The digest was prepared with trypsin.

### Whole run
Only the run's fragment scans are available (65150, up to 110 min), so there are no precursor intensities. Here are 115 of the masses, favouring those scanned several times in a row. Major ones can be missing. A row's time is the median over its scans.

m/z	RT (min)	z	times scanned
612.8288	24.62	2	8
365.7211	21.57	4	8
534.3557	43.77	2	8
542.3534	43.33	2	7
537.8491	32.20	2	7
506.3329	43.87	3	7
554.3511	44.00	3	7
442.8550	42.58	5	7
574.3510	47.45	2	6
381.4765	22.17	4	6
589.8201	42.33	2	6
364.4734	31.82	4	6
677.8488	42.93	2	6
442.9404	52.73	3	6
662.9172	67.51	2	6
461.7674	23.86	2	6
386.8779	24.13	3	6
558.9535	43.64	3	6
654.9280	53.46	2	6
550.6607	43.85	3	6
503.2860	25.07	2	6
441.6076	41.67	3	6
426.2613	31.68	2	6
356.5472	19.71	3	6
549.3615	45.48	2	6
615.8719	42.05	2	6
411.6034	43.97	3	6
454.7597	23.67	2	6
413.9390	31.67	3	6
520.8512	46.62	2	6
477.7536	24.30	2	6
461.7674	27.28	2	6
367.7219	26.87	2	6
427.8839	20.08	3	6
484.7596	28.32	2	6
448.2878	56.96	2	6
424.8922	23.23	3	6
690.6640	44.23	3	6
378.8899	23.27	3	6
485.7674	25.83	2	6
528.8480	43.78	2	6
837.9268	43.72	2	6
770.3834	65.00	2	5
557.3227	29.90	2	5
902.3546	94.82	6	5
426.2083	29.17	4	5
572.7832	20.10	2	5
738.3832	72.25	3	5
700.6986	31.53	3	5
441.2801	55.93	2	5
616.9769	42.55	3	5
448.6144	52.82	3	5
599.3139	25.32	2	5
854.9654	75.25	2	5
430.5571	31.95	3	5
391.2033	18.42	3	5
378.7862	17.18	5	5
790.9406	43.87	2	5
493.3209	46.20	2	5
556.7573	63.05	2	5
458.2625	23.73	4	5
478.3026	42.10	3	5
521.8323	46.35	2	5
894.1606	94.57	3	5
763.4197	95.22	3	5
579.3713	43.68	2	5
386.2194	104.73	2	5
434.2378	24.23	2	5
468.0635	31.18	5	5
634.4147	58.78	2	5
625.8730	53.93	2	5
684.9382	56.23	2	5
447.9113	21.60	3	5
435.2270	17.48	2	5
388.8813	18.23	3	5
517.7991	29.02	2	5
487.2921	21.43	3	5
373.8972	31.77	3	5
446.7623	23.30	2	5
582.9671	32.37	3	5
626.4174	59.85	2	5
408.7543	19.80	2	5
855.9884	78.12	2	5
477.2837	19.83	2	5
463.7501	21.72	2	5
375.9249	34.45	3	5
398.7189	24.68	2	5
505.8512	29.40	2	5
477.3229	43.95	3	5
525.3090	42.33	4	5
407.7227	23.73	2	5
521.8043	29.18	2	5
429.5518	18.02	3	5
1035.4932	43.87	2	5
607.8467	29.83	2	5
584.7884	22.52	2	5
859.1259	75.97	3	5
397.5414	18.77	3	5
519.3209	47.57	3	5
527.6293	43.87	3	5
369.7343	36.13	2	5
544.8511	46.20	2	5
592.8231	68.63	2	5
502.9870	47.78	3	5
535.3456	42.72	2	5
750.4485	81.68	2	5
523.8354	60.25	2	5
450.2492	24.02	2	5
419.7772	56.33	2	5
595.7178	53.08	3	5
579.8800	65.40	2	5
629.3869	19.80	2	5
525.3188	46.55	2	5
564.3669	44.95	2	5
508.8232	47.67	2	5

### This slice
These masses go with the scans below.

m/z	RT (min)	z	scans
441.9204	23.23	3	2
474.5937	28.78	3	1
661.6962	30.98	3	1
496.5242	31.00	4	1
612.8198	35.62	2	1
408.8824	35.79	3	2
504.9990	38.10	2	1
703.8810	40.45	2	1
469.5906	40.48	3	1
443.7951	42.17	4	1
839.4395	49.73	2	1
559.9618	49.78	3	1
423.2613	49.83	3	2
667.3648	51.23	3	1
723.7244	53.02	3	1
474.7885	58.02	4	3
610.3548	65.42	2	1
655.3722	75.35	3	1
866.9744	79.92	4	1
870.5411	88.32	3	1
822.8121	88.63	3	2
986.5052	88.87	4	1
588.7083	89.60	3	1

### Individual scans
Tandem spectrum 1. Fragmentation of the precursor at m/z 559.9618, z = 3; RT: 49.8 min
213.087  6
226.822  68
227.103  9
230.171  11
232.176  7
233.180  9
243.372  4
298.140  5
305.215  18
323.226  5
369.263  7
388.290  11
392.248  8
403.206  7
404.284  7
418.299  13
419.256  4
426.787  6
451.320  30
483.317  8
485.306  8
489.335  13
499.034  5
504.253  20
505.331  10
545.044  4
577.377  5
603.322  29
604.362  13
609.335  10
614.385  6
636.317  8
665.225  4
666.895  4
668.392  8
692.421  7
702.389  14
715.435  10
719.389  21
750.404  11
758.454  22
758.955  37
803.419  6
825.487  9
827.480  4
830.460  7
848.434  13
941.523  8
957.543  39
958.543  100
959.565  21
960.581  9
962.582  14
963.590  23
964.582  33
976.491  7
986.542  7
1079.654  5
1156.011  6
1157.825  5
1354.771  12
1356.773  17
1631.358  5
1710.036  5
Top candidate: [+304.2071]-LADDEQVVTNGGR [0.99]
Peak annotations:
| m/z | ion |
|---|---|
| 403.206 | y4 |
| 504.253 | y5 |
| 603.322 | y6 |
| 702.389 | y7 |
| 418.299 | b1 |
| 489.335 | b2 |
| 604.362 | b3 |
| 719.389 | b4 |
| 848.434 | b5 |
| 976.491 | b6 |
| 305.215 | intact tag |

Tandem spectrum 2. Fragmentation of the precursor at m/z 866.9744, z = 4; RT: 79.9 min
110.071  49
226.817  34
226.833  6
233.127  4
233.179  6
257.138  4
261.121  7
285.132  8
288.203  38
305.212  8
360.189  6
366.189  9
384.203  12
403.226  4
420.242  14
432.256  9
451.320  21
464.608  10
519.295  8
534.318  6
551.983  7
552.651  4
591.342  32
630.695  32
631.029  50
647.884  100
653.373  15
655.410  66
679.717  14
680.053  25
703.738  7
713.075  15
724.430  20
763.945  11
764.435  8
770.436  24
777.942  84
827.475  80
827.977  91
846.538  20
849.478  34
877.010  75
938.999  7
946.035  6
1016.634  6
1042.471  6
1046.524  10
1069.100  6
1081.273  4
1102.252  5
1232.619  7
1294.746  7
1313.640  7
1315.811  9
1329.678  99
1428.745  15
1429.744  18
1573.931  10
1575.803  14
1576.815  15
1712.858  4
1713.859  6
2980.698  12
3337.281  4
Top candidate: [+304.2071]-NK[+304.2071]SENLPYVVHFVPSVTYEHIDLR [0.99]
Peak annotations:
| m/z | ion |
|---|---|
| 288.203 | y2 |
| 403.226 | y3 |
| 653.373 | y5 |
| 1046.524 | y8 |
| 1232.619 | y10 |
| 1329.678 | y11 |
| 1428.745 | y12 |
| 1575.803 | y13 |
| 1712.858 | y14 |
| 534.318 | b4++ |
| 591.342 | b5++ |
| 1294.746 | b6 |
| 647.884 | b6++ |
| 777.942 | b8++ |
| 827.475 | b9++ |
| 877.010 | b10++ |
| 630.695 | b11+++ |
| 679.717 | b12+++ |
| 233.127 | int(PY-CO) |
| 257.138 | int(HF-CO) |
| 261.121 | int(PY) |
| 285.132 | int(HF) |
| 360.189 | int(PYV) |
| 384.203 | int(VHF) |
| 110.071 | imm H |
| 305.212 | intact tag |
| 631.029 | b11+++ isotope |
| 680.053 | b12+++ isotope |
| 827.977 | b9++ isotope |
| 1429.744 | y12 isotope |
| 1576.815 | y13 isotope |
| 1713.859 | y14 isotope |

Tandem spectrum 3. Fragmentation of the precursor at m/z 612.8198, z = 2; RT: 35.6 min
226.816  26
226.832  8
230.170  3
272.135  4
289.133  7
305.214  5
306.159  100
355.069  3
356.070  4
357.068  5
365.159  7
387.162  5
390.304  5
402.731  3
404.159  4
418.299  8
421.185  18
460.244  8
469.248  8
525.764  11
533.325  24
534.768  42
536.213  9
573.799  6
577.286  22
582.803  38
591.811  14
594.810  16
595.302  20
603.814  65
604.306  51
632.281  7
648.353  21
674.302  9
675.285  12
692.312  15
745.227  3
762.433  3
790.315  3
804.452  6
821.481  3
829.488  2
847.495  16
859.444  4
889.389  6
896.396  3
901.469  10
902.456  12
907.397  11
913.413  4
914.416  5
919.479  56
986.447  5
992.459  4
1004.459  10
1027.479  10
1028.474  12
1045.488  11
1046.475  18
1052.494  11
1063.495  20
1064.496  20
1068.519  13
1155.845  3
Top candidate: [+304.2071]-IDDRDMR [0.99]
Peak annotations:
| m/z | ion |
|---|---|
| 306.159 | y2 |
| 421.185 | y3 |
| 577.286 | y4 |
| 692.312 | y5 |
| 418.299 | b1 |
| 533.325 | b2 |
| 648.353 | b3 |
| 804.452 | b4 |
| 402.731 | b4++ |
| 919.479 | b5 |
| 460.244 | b5++ |
| 525.764 | b6++ |
| 289.133 | y2-NH3 |
| 404.159 | y3-NH3 |
| 674.302 | y5-H2O |
| 675.285 | y5-NH3 |
| 790.315 | y6-NH3 |
| 901.469 | b5-H2O |
| 902.456 | b5-NH3 |
| 390.304 | a1 |
| 603.814 | parent-H2O++ |
| 604.306 | parent-NH3++ |
| 272.135 | int(DR) |
| 387.162 | int(DDR) |
| 305.214 | intact tag |

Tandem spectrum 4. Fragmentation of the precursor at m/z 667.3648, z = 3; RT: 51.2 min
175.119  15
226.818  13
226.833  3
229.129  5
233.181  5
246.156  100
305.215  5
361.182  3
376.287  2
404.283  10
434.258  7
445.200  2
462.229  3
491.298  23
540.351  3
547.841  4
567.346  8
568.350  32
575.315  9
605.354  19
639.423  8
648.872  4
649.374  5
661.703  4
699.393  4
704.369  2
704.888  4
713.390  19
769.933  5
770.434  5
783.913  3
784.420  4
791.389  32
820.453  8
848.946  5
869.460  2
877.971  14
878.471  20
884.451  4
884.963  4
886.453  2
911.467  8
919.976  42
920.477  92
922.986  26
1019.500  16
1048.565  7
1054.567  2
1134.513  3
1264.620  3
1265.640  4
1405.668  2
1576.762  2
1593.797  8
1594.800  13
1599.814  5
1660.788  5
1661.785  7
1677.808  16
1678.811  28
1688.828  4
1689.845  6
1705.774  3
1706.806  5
Top candidate: [+304.2071]-EK[+304.2071]DIDSEITDAR [0.99]
Peak annotations:
| m/z | ion |
|---|---|
| 175.119 | y1 |
| 246.156 | y2 |
| 361.182 | y3 |
| 462.229 | y4 |
| 575.315 | y5 |
| 704.369 | y6 |
| 791.389 | y7 |
| 1019.500 | y9 |
| 1134.513 | y10 |
| 783.913 | y11++ |
| 434.258 | b1 |
| 491.298 | b3++ |
| 547.841 | b4++ |
| 605.354 | b5++ |
| 648.872 | b6++ |
| 713.390 | b7++ |
| 769.933 | b8++ |
| 820.453 | b9++ |
| 877.971 | b10++ |
| 229.129 | y2-NH3 |
| 445.200 | y4-NH3 |
| 704.888 | b7-NH3++ |
| 869.460 | b10-NH3++ |
| 305.215 | intact tag |
| 649.374 | b6++ isotope |
| 770.434 | b8++ isotope |
| 784.420 | y11++ isotope |
| 878.471 | b10++ isotope |

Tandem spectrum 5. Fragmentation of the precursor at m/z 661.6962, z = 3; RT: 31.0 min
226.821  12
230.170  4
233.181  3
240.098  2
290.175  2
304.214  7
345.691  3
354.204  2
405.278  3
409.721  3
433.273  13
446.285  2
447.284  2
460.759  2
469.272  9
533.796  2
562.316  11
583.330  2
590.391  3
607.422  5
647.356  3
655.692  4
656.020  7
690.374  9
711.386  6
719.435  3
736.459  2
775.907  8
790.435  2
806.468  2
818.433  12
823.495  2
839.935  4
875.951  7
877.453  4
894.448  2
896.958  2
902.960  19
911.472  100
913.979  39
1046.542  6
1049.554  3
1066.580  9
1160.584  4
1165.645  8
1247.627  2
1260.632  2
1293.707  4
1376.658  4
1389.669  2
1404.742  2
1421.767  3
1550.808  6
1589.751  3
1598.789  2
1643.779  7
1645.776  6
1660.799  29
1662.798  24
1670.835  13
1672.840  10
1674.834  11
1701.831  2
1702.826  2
Top candidate: [+304.2071]-QEQQVENSEK[+304.2071]R [0.99]
Peak annotations:
| m/z | ion |
|---|---|
| 607.422 | y2 |
| 304.214 | y2++ |
| 736.459 | y3 |
| 823.495 | y4 |
| 469.272 | y5++ |
| 1066.580 | y6 |
| 533.796 | y6++ |
| 1165.645 | y7 |
| 583.330 | y7++ |
| 1293.707 | y8 |
| 647.356 | y8++ |
| 1421.767 | y9 |
| 711.386 | y9++ |
| 1550.808 | y10 |
| 775.907 | y10++ |
| 433.273 | b1 |
| 562.316 | b2 |
| 690.374 | b3 |
| 818.433 | b4 |
| 1046.542 | b6 |
| 1160.584 | b7 |
| 1247.627 | b8 |
| 1376.658 | b9 |
| 590.391 | y2-NH3 |
| 719.435 | y3-NH3 |
| 806.468 | y4-NH3 |
| 460.759 | y5-NH3++ |
| 1049.554 | y6-NH3 |
| 1404.742 | y9-NH3 |
| 405.278 | a1 |
| 790.435 | a4 |
| 655.692 | parent-H2O+++ |
| 656.020 | parent-NH3+++ |

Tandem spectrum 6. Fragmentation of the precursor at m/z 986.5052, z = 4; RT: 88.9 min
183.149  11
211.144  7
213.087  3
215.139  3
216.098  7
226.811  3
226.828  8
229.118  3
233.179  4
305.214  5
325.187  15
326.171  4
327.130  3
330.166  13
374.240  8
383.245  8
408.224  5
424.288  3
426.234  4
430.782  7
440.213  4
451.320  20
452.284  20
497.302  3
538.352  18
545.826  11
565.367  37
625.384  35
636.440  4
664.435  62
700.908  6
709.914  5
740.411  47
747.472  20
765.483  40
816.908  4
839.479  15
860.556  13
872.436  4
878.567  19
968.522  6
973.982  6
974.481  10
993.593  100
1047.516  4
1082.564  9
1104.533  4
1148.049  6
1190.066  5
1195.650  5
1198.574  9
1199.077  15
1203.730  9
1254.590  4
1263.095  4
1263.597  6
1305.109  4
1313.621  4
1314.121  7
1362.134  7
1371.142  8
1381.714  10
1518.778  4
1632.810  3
Top candidate: [+304.2071]-FLVTIDPLNTETSNFWQNHGELNEVDSSK[+304.2071] [0.99]
Peak annotations:
| m/z | ion |
|---|---|
| 451.320 | y1 |
| 538.352 | y2 |
| 625.384 | y3 |
| 740.411 | y4 |
| 839.479 | y5 |
| 968.522 | y6 |
| 1082.564 | y7 |
| 1195.650 | y8 |
| 1381.714 | y10 |
| 1518.778 | y11 |
| 1632.810 | y12 |
| 816.908 | y12++ |
| 973.982 | y14++ |
| 1047.516 | y15++ |
| 1104.533 | y16++ |
| 1148.049 | y17++ |
| 1198.574 | y18++ |
| 1263.095 | y19++ |
| 1313.621 | y20++ |
| 452.284 | b1 |
| 565.367 | b2 |
| 664.435 | b3 |
| 765.483 | b4 |
| 878.567 | b5 |
| 993.593 | b6 |
| 1203.730 | b8 |
| 1190.066 | y18-NH3++ |
| 1254.590 | y19-NH3++ |
| 1305.109 | y20-NH3++ |
| 1362.134 | y21-NH3++ |
| 747.472 | b4-H2O |
| 860.556 | b5-H2O |
| 424.288 | a1 |
| 636.440 | a3 |
| 183.149 | int(PL-CO) |
| 211.144 | int(PL) |
| 213.087 | int(DP) |
| 215.139 | int(TI) |
| 216.098 | int(NT) |
| 229.118 | int(ID) |
| 325.187 | int(PLN) |
| 326.171 | int(IDP) |
| 330.166 | int(TID) |
| 426.234 | int(PLNT) |
| 440.213 | int(DPLN) |
| 305.214 | intact tag |
| 974.481 | y14++ isotope |
| 1199.077 | y18++ isotope |
| 1263.597 | y19++ isotope |
| 1314.121 | y20++ isotope |

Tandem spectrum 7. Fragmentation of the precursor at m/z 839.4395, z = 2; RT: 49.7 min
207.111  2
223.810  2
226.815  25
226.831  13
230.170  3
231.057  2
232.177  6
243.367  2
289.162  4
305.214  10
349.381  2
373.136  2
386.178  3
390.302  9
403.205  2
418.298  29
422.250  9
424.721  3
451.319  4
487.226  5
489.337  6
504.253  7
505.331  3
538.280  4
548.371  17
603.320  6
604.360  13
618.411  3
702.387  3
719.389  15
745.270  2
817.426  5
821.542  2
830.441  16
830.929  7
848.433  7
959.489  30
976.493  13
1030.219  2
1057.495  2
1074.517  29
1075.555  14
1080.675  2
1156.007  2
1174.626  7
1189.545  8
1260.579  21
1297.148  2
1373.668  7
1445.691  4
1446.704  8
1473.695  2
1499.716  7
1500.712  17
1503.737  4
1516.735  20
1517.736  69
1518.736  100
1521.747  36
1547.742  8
Same neutral mass as scan 1, in a different charge state and at about the same time. Recurring here: scan 1's b3, b4, b5, b6, y4, y5, y6 and y7.
Top candidate: [+304.2071]-LADDEQVVTNGGR [0.99]
Peak annotations:
| m/z | ion |
|---|---|
| 289.162 | y3 |
| 403.205 | y4 |
| 504.253 | y5 |
| 603.320 | y6 |
| 702.387 | y7 |
| 830.441 | y8 |
| 959.489 | y9 |
| 1074.517 | y10 |
| 1189.545 | y11 |
| 1260.579 | y12 |
| 418.298 | b1 |
| 489.337 | b2 |
| 604.360 | b3 |
| 719.389 | b4 |
| 848.433 | b5 |
| 976.493 | b6 |
| 1075.555 | b7 |
| 1174.626 | b8 |
| 386.178 | y4-NH3 |
| 487.226 | y5-NH3 |
| 1057.495 | y10-NH3 |
| 390.302 | a1 |
| 830.929 | parent-NH3++ |
| 373.136 | int(DEQ) |
| 305.214 | intact tag |

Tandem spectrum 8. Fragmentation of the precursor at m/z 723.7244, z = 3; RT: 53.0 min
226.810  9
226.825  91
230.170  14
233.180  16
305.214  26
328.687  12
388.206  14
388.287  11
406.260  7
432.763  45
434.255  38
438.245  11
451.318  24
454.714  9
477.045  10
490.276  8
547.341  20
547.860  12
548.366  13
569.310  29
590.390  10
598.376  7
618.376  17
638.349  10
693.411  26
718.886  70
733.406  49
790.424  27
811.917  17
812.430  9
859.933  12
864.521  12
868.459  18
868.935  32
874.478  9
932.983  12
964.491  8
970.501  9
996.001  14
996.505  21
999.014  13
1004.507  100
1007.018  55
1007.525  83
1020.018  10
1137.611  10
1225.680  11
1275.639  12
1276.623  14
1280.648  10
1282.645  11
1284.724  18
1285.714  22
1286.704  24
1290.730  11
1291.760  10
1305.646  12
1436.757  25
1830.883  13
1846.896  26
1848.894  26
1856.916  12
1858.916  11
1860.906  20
Top candidate: [+304.2071]-ELADGLEGTDQERK[+304.2071] [0.99]
Peak annotations:
| m/z | ion |
|---|---|
| 451.318 | y1 |
| 864.521 | y4 |
| 432.763 | y4++ |
| 490.276 | y5++ |
| 1137.611 | y7 |
| 569.310 | y7++ |
| 1436.757 | y10 |
| 718.886 | y10++ |
| 811.917 | y12++ |
| 868.459 | y13++ |
| 434.255 | b1 |
| 547.341 | b2 |
| 618.376 | b3 |
| 733.406 | b4 |
| 790.424 | b5 |
| 1305.646 | b10 |
| 859.933 | b13++ |
| 406.260 | a1 |
| 305.214 | intact tag |

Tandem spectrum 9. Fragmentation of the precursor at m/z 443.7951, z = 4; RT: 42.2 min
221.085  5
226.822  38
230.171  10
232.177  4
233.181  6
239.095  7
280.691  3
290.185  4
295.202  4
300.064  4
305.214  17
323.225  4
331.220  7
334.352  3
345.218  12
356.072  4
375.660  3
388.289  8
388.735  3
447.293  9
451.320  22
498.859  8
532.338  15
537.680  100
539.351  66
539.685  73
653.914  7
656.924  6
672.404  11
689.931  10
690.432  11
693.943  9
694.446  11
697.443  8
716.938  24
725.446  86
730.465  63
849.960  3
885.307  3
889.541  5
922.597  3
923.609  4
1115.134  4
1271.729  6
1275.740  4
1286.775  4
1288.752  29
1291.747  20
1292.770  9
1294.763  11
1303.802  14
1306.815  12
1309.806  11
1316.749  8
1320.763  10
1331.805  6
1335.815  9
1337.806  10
Top candidate: [+304.2071]-RVESLK[+304.2071]K[+304.2071] [0.45]; or [+304.2071]-RVESIK[+304.2071]K[+304.2071] [0.25]
These differ only by I and L, which have the same mass.
Peak annotations (first sequence):
| m/z | ion |
|---|---|
| 451.320 | y1 |
| 498.859 | y3++ |
| 280.691 | b2++ |
| 345.218 | b3++ |
| 388.735 | b4++ |
| 889.541 | b5 |
| 672.404 | b3-NH3 |
| 305.214 | intact tag |

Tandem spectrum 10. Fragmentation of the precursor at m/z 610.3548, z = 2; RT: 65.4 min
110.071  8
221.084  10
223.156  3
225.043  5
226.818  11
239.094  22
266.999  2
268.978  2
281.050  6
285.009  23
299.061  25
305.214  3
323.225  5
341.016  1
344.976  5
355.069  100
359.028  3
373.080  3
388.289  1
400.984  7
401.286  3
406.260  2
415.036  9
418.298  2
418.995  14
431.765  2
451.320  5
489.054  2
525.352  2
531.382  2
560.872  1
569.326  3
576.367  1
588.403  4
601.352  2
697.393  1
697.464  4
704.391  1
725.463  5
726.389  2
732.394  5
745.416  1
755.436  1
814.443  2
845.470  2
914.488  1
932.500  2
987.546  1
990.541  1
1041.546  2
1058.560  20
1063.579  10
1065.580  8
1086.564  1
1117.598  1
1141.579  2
Top candidate: [+304.2071]-TYYLSLR [0.90]
Peak annotations:
| m/z | ion |
|---|---|
| 814.443 | y6 |
| 406.260 | b1 |
| 569.326 | b2 |
| 845.470 | b4 |
| 932.500 | b5 |
| 914.488 | b5-H2O |
| 704.391 | a3 |
| 601.352 | parent-H2O++ |
| 305.214 | intact tag |

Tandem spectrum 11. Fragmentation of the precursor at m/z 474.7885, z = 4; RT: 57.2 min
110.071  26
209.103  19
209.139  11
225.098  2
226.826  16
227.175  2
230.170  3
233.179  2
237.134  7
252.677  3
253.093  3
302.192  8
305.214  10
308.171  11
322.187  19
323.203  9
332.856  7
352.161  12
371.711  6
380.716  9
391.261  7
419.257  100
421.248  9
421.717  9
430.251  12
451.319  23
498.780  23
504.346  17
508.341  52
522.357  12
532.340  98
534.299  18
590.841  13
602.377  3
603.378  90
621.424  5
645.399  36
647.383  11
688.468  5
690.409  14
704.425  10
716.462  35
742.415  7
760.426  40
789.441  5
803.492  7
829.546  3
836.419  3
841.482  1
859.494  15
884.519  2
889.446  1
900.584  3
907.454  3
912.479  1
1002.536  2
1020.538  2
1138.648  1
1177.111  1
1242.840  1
Top candidate: [+304.2071]-NIAIIAHVDHGK[+304.2071] [0.99]
Peak annotations:
| m/z | ion |
|---|---|
| 451.319 | y1 |
| 508.341 | y2 |
| 645.399 | y3 |
| 323.203 | y3++ |
| 760.426 | y4 |
| 380.716 | y4++ |
| 859.494 | y5 |
| 430.251 | y5++ |
| 498.780 | y6++ |
| 332.856 | y6+++ |
| 534.299 | y7++ |
| 590.841 | y8++ |
| 647.383 | y9++ |
| 419.257 | b1 |
| 532.340 | b2 |
| 603.378 | b3 |
| 716.462 | b4 |
| 829.546 | b5 |
| 900.584 | b6 |
| 742.415 | y4-H2O |
| 371.711 | y4-H2O++ |
| 841.482 | y5-H2O |
| 421.248 | y5-H2O++ |
| 391.261 | a1 |
| 504.346 | a2 |
| 688.468 | a4 |
| 209.103 | int(AH) |
| 209.139 | int(HV-CO) |
| 225.098 | int(DH-CO) |
| 227.175 | int(II) |
| 237.134 | int(HV) |
| 253.093 | int(DH) |
| 308.171 | int(AHV) |
| 322.187 | int(IAH) |
| 352.161 | int(HVD) |
| 110.071 | imm H |
| 305.214 | intact tag |

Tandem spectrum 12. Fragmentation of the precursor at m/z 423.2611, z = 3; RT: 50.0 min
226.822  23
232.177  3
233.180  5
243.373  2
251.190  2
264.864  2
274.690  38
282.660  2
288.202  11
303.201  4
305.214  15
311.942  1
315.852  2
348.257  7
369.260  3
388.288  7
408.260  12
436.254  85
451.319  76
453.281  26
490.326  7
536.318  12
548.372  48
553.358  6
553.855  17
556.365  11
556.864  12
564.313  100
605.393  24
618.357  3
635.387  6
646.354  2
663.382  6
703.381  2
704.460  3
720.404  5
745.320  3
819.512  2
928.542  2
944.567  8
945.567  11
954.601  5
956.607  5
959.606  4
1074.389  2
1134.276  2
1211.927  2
Top candidate: no confident match

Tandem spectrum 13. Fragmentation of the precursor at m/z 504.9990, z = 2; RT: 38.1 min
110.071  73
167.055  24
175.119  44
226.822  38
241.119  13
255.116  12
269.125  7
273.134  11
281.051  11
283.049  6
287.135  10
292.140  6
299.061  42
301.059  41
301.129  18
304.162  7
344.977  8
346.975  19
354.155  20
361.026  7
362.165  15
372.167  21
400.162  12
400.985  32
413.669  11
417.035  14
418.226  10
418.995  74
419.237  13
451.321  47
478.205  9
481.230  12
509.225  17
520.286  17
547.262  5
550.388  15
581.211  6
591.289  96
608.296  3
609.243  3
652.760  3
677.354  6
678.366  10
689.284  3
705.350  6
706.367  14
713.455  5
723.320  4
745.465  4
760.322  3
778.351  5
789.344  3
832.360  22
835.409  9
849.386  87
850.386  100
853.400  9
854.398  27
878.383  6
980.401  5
Top candidate: no reliable match

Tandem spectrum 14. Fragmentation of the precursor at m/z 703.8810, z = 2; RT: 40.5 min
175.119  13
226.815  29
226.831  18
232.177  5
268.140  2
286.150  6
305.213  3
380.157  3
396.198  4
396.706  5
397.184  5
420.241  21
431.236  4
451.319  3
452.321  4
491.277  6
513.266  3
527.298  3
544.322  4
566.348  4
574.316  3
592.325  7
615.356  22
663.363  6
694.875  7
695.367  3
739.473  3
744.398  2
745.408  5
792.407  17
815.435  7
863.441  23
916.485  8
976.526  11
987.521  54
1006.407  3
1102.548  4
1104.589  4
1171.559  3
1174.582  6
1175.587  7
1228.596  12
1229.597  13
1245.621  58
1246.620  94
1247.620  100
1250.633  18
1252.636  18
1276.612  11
Top candidate: [+304.2071]-DATAEALQQR [0.99]
Peak annotations:
| m/z | ion |
|---|---|
| 175.119 | y1 |
| 431.236 | y3 |
| 544.322 | y4 |
| 615.356 | y5 |
| 744.398 | y6 |
| 815.435 | y7 |
| 916.485 | y8 |
| 987.521 | y9 |
| 420.241 | b1 |
| 491.277 | b2 |
| 592.325 | b3 |
| 663.363 | b4 |
| 792.407 | b5 |
| 863.441 | b6 |
| 976.526 | b7 |
| 1104.589 | b8 |
| 286.150 | y2-NH3 |
| 527.298 | y4-NH3 |
| 574.316 | b3-H2O |
| 694.875 | parent-H2O++ |
| 695.367 | parent-NH3++ |
| 305.213 | intact tag |

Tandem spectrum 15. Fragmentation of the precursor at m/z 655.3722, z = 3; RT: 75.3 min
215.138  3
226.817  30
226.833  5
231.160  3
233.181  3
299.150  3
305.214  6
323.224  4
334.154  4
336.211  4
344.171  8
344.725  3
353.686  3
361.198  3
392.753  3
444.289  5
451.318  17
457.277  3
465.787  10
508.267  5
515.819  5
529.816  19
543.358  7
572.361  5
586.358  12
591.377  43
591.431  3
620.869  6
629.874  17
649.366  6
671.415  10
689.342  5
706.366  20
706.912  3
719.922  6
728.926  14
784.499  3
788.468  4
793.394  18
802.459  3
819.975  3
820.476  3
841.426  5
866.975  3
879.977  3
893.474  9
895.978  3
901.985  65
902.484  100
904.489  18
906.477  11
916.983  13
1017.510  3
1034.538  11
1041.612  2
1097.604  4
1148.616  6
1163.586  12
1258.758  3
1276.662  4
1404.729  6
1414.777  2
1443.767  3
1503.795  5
Top candidate: [+304.2071]-RVQIEQLSPTFWR [0.99]
Peak annotations:
| m/z | ion |
|---|---|
| 361.198 | y2 |
| 508.267 | y3 |
| 706.366 | y5 |
| 353.686 | y5++ |
| 793.394 | y6 |
| 906.477 | y7 |
| 1034.538 | y8 |
| 1163.586 | y9 |
| 1276.662 | y10 |
| 1404.729 | y11 |
| 1503.795 | y12 |
| 231.160 | b1++ |
| 344.725 | b3++ |
| 465.787 | b5++ |
| 529.816 | b6++ |
| 586.358 | b7++ |
| 629.874 | b8++ |
| 728.926 | b10++ |
| 802.459 | b11++ |
| 344.171 | y2-NH3 |
| 689.342 | y5-NH3 |
| 1017.510 | y8-NH3 |
| 543.358 | b2-NH3 |
| 671.415 | b3-NH3 |
| 336.211 | b3-NH3++ |
| 784.499 | b4-NH3 |
| 392.753 | b4-NH3++ |
| 457.277 | b5-NH3++ |
| 620.869 | b8-H2O++ |
| 719.922 | b10-H2O++ |
| 649.366 | parent-H2O+++ |
| 305.214 | intact tag |

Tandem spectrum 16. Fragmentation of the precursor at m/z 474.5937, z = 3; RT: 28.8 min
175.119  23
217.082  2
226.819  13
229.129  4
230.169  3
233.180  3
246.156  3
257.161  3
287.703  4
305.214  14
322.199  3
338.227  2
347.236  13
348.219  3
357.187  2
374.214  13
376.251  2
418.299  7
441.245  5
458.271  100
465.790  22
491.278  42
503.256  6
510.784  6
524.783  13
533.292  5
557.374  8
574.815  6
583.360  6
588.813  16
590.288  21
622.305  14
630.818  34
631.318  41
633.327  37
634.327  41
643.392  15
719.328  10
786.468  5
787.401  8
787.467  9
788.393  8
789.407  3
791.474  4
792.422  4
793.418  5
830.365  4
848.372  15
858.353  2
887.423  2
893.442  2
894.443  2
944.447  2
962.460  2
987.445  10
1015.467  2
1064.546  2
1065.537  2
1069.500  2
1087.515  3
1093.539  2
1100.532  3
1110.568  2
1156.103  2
Top candidate: [+304.2071]-LREESEQAR [0.99]
Peak annotations:
| m/z | ion |
|---|---|
| 175.119 | y1 |
| 246.156 | y2 |
| 374.214 | y3 |
| 503.256 | y4 |
| 590.288 | y5 |
| 719.328 | y6 |
| 848.372 | y7 |
| 418.299 | b1 |
| 287.703 | b2++ |
| 524.783 | b6++ |
| 588.813 | b7++ |
| 229.129 | y2-NH3 |
| 357.187 | y3-NH3 |
| 830.365 | y7-H2O |
| 987.445 | y8-NH3 |
| 557.374 | b2-NH3 |
| 305.214 | intact tag |

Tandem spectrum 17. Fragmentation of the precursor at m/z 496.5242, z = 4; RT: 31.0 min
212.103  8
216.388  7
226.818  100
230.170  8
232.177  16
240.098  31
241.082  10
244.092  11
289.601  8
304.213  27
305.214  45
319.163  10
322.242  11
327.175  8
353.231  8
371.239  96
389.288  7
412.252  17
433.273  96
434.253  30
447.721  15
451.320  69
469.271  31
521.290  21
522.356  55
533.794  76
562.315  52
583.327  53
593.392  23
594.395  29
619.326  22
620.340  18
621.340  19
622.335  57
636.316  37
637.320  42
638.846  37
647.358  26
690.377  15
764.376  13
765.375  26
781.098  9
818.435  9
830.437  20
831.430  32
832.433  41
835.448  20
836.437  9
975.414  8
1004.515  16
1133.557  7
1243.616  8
Same neutral mass as scan 5, in a different charge state and at about the same time. Recurring here: scan 5's b2, b3, b4, y2++, y5++, y6++, y7++ and y8++.
Top candidate: [+304.2071]-QEQQVENSEK[+304.2071]R [0.99]
Peak annotations:
| m/z | ion |
|---|---|
| 304.213 | y2++ |
| 412.252 | y4++ |
| 469.271 | y5++ |
| 533.794 | y6++ |
| 583.327 | y7++ |
| 647.358 | y8++ |
| 433.273 | b1 |
| 562.315 | b2 |
| 690.377 | b3 |
| 818.435 | b4 |
| 638.846 | y8-NH3++ |
| 305.214 | intact tag |

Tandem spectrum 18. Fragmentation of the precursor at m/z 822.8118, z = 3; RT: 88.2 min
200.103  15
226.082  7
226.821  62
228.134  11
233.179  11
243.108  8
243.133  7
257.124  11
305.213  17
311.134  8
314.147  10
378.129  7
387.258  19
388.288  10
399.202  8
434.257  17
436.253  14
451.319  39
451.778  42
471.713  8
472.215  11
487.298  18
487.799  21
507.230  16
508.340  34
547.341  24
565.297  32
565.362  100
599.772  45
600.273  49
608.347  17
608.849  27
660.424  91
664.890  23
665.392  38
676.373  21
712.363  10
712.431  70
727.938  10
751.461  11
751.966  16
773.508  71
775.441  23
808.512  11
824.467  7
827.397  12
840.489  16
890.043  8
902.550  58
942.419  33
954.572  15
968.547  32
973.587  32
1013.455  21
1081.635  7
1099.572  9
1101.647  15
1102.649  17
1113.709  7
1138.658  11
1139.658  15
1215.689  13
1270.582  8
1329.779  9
Top candidate: [+304.2071]-ELLIEAQNLGLGAQFGGK[+304.2071] [0.99]
Peak annotations:
| m/z | ion |
|---|---|
| 451.319 | y1 |
| 508.340 | y2 |
| 565.362 | y3 |
| 712.431 | y4 |
| 840.489 | y5 |
| 968.547 | y7 |
| 1081.635 | y8 |
| 1138.658 | y9 |
| 434.257 | b1 |
| 547.341 | b2 |
| 660.424 | b3 |
| 773.508 | b4 |
| 902.550 | b5 |
| 973.587 | b6 |
| 1101.647 | b7 |
| 1215.689 | b8 |
| 200.103 | int(AQ) |
| 228.134 | int(NL) |
| 243.108 | int(QN) |
| 243.133 | int(IE) |
| 257.124 | int(GAQ) |
| 314.147 | int(AQN) |
| 305.213 | intact tag |
| 1102.649 | b7 isotope |
| 1139.658 | y9 isotope |

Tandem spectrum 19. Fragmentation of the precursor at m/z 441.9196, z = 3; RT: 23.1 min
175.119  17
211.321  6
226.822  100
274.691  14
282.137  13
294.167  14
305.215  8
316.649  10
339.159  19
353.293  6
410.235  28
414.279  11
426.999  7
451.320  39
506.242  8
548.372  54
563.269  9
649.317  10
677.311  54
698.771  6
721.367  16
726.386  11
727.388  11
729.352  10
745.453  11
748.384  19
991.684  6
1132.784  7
Top candidate: RHPDGNVPK[+304.2071] [0.99]
Peak annotations:
| m/z | ion |
|---|---|
| 451.320 | y1 |
| 548.372 | y2 |
| 274.691 | y2++ |
| 294.167 | b2 |
| 506.242 | b4 |
| 563.269 | b5 |
| 282.137 | b5++ |
| 677.311 | b6 |
| 339.159 | b6++ |
| 649.317 | a6 |
| 305.215 | intact tag |

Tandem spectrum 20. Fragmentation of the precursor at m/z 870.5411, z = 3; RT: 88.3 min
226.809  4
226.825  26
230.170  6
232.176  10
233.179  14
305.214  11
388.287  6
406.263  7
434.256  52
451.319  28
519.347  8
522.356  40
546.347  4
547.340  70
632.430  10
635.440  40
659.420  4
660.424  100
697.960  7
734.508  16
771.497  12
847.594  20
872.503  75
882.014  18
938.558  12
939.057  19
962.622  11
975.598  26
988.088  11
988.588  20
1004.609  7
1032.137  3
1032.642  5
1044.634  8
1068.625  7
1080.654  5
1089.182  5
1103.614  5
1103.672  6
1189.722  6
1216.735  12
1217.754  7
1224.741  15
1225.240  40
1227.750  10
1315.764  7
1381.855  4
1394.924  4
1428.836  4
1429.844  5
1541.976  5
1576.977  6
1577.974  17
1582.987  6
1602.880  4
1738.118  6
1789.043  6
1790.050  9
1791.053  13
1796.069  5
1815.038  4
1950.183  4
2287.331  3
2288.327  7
Top candidate: [+304.2071]-EIIPDPVFK[+304.2071]DLVIAK[+304.2071] [0.99]
Peak annotations:
| m/z | ion |
|---|---|
| 451.319 | y1 |
| 522.356 | y2 |
| 635.440 | y3 |
| 734.508 | y4 |
| 847.594 | y5 |
| 962.622 | y6 |
| 1394.924 | y7 |
| 697.960 | y7++ |
| 1541.976 | y8 |
| 771.497 | y8++ |
| 1738.118 | y10 |
| 1950.183 | y12 |
| 975.598 | y12++ |
| 1032.137 | y13++ |
| 434.256 | b1 |
| 547.340 | b2 |
| 660.424 | b3 |
| 872.503 | b5 |
| 1068.625 | b7 |
| 882.014 | b10++ |
| 938.558 | b11++ |
| 988.088 | b12++ |
| 1044.634 | b13++ |
| 406.263 | a1 |
| 519.347 | a2 |
| 632.430 | a3 |
| 1004.609 | int(PVFK[+304.2071]DL) |
| 305.214 | intact tag |
| 939.057 | b11++ isotope |
| 988.588 | b12++ isotope |
| 1032.642 | y13++ isotope |

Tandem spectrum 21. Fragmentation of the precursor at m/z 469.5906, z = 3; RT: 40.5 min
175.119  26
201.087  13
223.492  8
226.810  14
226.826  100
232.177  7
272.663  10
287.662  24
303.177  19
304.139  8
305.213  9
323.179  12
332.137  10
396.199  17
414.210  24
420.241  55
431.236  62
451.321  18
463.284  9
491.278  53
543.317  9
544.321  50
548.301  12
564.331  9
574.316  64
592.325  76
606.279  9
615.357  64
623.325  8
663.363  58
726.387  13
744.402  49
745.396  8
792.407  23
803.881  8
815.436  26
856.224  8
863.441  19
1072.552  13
The same neutral mass as scan 14, at another charge and at about the same time. The peaks in common include that scan's b5, b6, y1, y3, y4, y5, y6 and y7.
Top candidate: [+304.2071]-DATAEALQQR [0.99]
Peak annotations:
| m/z | ion |
|---|---|
| 175.119 | y1 |
| 303.177 | y2 |
| 431.236 | y3 |
| 544.321 | y4 |
| 272.663 | y4++ |
| 615.357 | y5 |
| 744.402 | y6 |
| 815.436 | y7 |
| 420.241 | b1 |
| 491.278 | b2 |
| 592.325 | b3 |
| 663.363 | b4 |
| 792.407 | b5 |
| 863.441 | b6 |
| 414.210 | y3-NH3 |
| 726.387 | y6-H2O |
| 574.316 | b3-H2O |
| 463.284 | a2 |
| 564.331 | a3 |
| 201.087 | int(AE) |
| 305.213 | intact tag |

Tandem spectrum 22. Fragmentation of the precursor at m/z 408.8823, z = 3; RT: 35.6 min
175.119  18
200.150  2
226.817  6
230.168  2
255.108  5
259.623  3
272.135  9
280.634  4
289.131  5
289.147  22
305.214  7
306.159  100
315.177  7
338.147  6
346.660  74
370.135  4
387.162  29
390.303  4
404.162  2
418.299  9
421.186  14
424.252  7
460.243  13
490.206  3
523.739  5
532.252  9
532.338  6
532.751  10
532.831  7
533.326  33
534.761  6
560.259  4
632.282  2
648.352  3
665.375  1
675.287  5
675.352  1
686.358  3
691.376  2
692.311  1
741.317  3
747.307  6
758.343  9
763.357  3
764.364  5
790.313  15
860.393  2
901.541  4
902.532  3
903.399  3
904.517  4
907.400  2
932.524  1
Same neutral mass as scan 3, at another charge and at about the same time. Recurring here: scan 3's b1, b2, b3, b5++, y2, y3 and y5.
Top candidate: [+304.2071]-IDDRDMR [0.99]
Peak annotations:
| m/z | ion |
|---|---|
| 175.119 | y1 |
| 306.159 | y2 |
| 421.186 | y3 |
| 289.147 | y4++ |
| 692.311 | y5 |
| 346.660 | y5++ |
| 418.299 | b1 |
| 533.326 | b2 |
| 648.352 | b3 |
| 460.243 | b5++ |
| 289.131 | y2-NH3 |
| 404.162 | y3-NH3 |
| 560.259 | y4-NH3 |
| 280.634 | y4-NH3++ |
| 675.287 | y5-NH3 |
| 338.147 | y5-NH3++ |
| 790.313 | y6-NH3 |
| 390.303 | a1 |
| 272.135 | int(DR) |
| 387.162 | int(DDR) |
| 305.214 | intact tag |

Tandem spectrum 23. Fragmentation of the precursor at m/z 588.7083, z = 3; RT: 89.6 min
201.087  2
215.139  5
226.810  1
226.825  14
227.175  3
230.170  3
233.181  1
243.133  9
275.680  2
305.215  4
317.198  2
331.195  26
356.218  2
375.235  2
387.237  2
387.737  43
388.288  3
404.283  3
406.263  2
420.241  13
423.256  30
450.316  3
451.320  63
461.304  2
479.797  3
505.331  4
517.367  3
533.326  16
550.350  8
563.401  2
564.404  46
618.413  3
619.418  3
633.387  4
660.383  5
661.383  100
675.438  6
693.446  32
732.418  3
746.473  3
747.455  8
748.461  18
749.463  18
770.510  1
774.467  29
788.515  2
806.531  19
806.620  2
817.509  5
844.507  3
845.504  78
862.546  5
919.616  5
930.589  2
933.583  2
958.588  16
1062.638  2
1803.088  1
Top candidate: [+304.2071]-DLQLAILELK[+304.2071] [0.99]
Peak annotations:
| m/z | ion |
|---|---|
| 451.320 | y1 |
| 564.404 | y2 |
| 693.446 | y3 |
| 806.531 | y4 |
| 919.616 | y5 |
| 420.241 | b1 |
| 533.326 | b2 |
| 661.383 | b3 |
| 774.467 | b4 |
| 845.504 | b5 |
| 958.588 | b6 |
| 675.438 | y3-H2O |
| 788.515 | y4-H2O |
| 505.331 | a2 |
| 633.387 | a3 |
| 746.473 | a4 |
| 817.509 | a5 |
| 930.589 | a6 |
| 215.139 | int(LE-CO) |
| 227.175 | int(IL) |
| 243.133 | int(LE) |
| 356.218 | int(ILE) |
| 305.215 | intact tag |

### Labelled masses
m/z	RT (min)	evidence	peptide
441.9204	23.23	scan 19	RHPDGNVPK[+304.2071]
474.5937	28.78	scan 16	[+304.2071]-LREESEQAR
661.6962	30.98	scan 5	[+304.2071]-QEQQVENSEK[+304.2071]R
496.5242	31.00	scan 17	[+304.2071]-QEQQVENSEK[+304.2071]R
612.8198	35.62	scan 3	[+304.2071]-IDDRDMR
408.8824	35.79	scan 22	[+304.2071]-IDDRDMR
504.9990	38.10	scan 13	no label
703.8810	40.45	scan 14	[+304.2071]-DATAEALQQR
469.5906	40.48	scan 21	[+304.2071]-DATAEALQQR
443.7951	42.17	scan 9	[+304.2071]-RVESLK[+304.2071]K[+304.2071] (only a guess)
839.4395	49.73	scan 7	[+304.2071]-LADDEQVVTNGGR
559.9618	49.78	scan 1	[+304.2071]-LADDEQVVTNGGR
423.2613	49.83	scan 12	no label
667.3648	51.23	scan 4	[+304.2071]-EK[+304.2071]DIDSEITDAR
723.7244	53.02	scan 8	[+304.2071]-ELADGLEGTDQERK[+304.2071]
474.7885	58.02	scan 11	[+304.2071]-NIAIIAHVDHGK[+304.2071]
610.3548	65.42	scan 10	[+304.2071]-TYYLSLR
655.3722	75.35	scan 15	[+304.2071]-RVQIEQLSPTFWR
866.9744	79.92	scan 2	[+304.2071]-NK[+304.2071]SENLPYVVHFVPSVTYEHIDLR
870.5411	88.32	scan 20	[+304.2071]-EIIPDPVFK[+304.2071]DLVIAK[+304.2071]
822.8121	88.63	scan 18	[+304.2071]-ELLIEAQNLGLGAQFGGK[+304.2071]
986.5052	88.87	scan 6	[+304.2071]-FLVTIDPLNTETSNFWQNHGELNEVDSSK[+304.2071]
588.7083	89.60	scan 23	[+304.2071]-DLQLAILELK[+304.2071]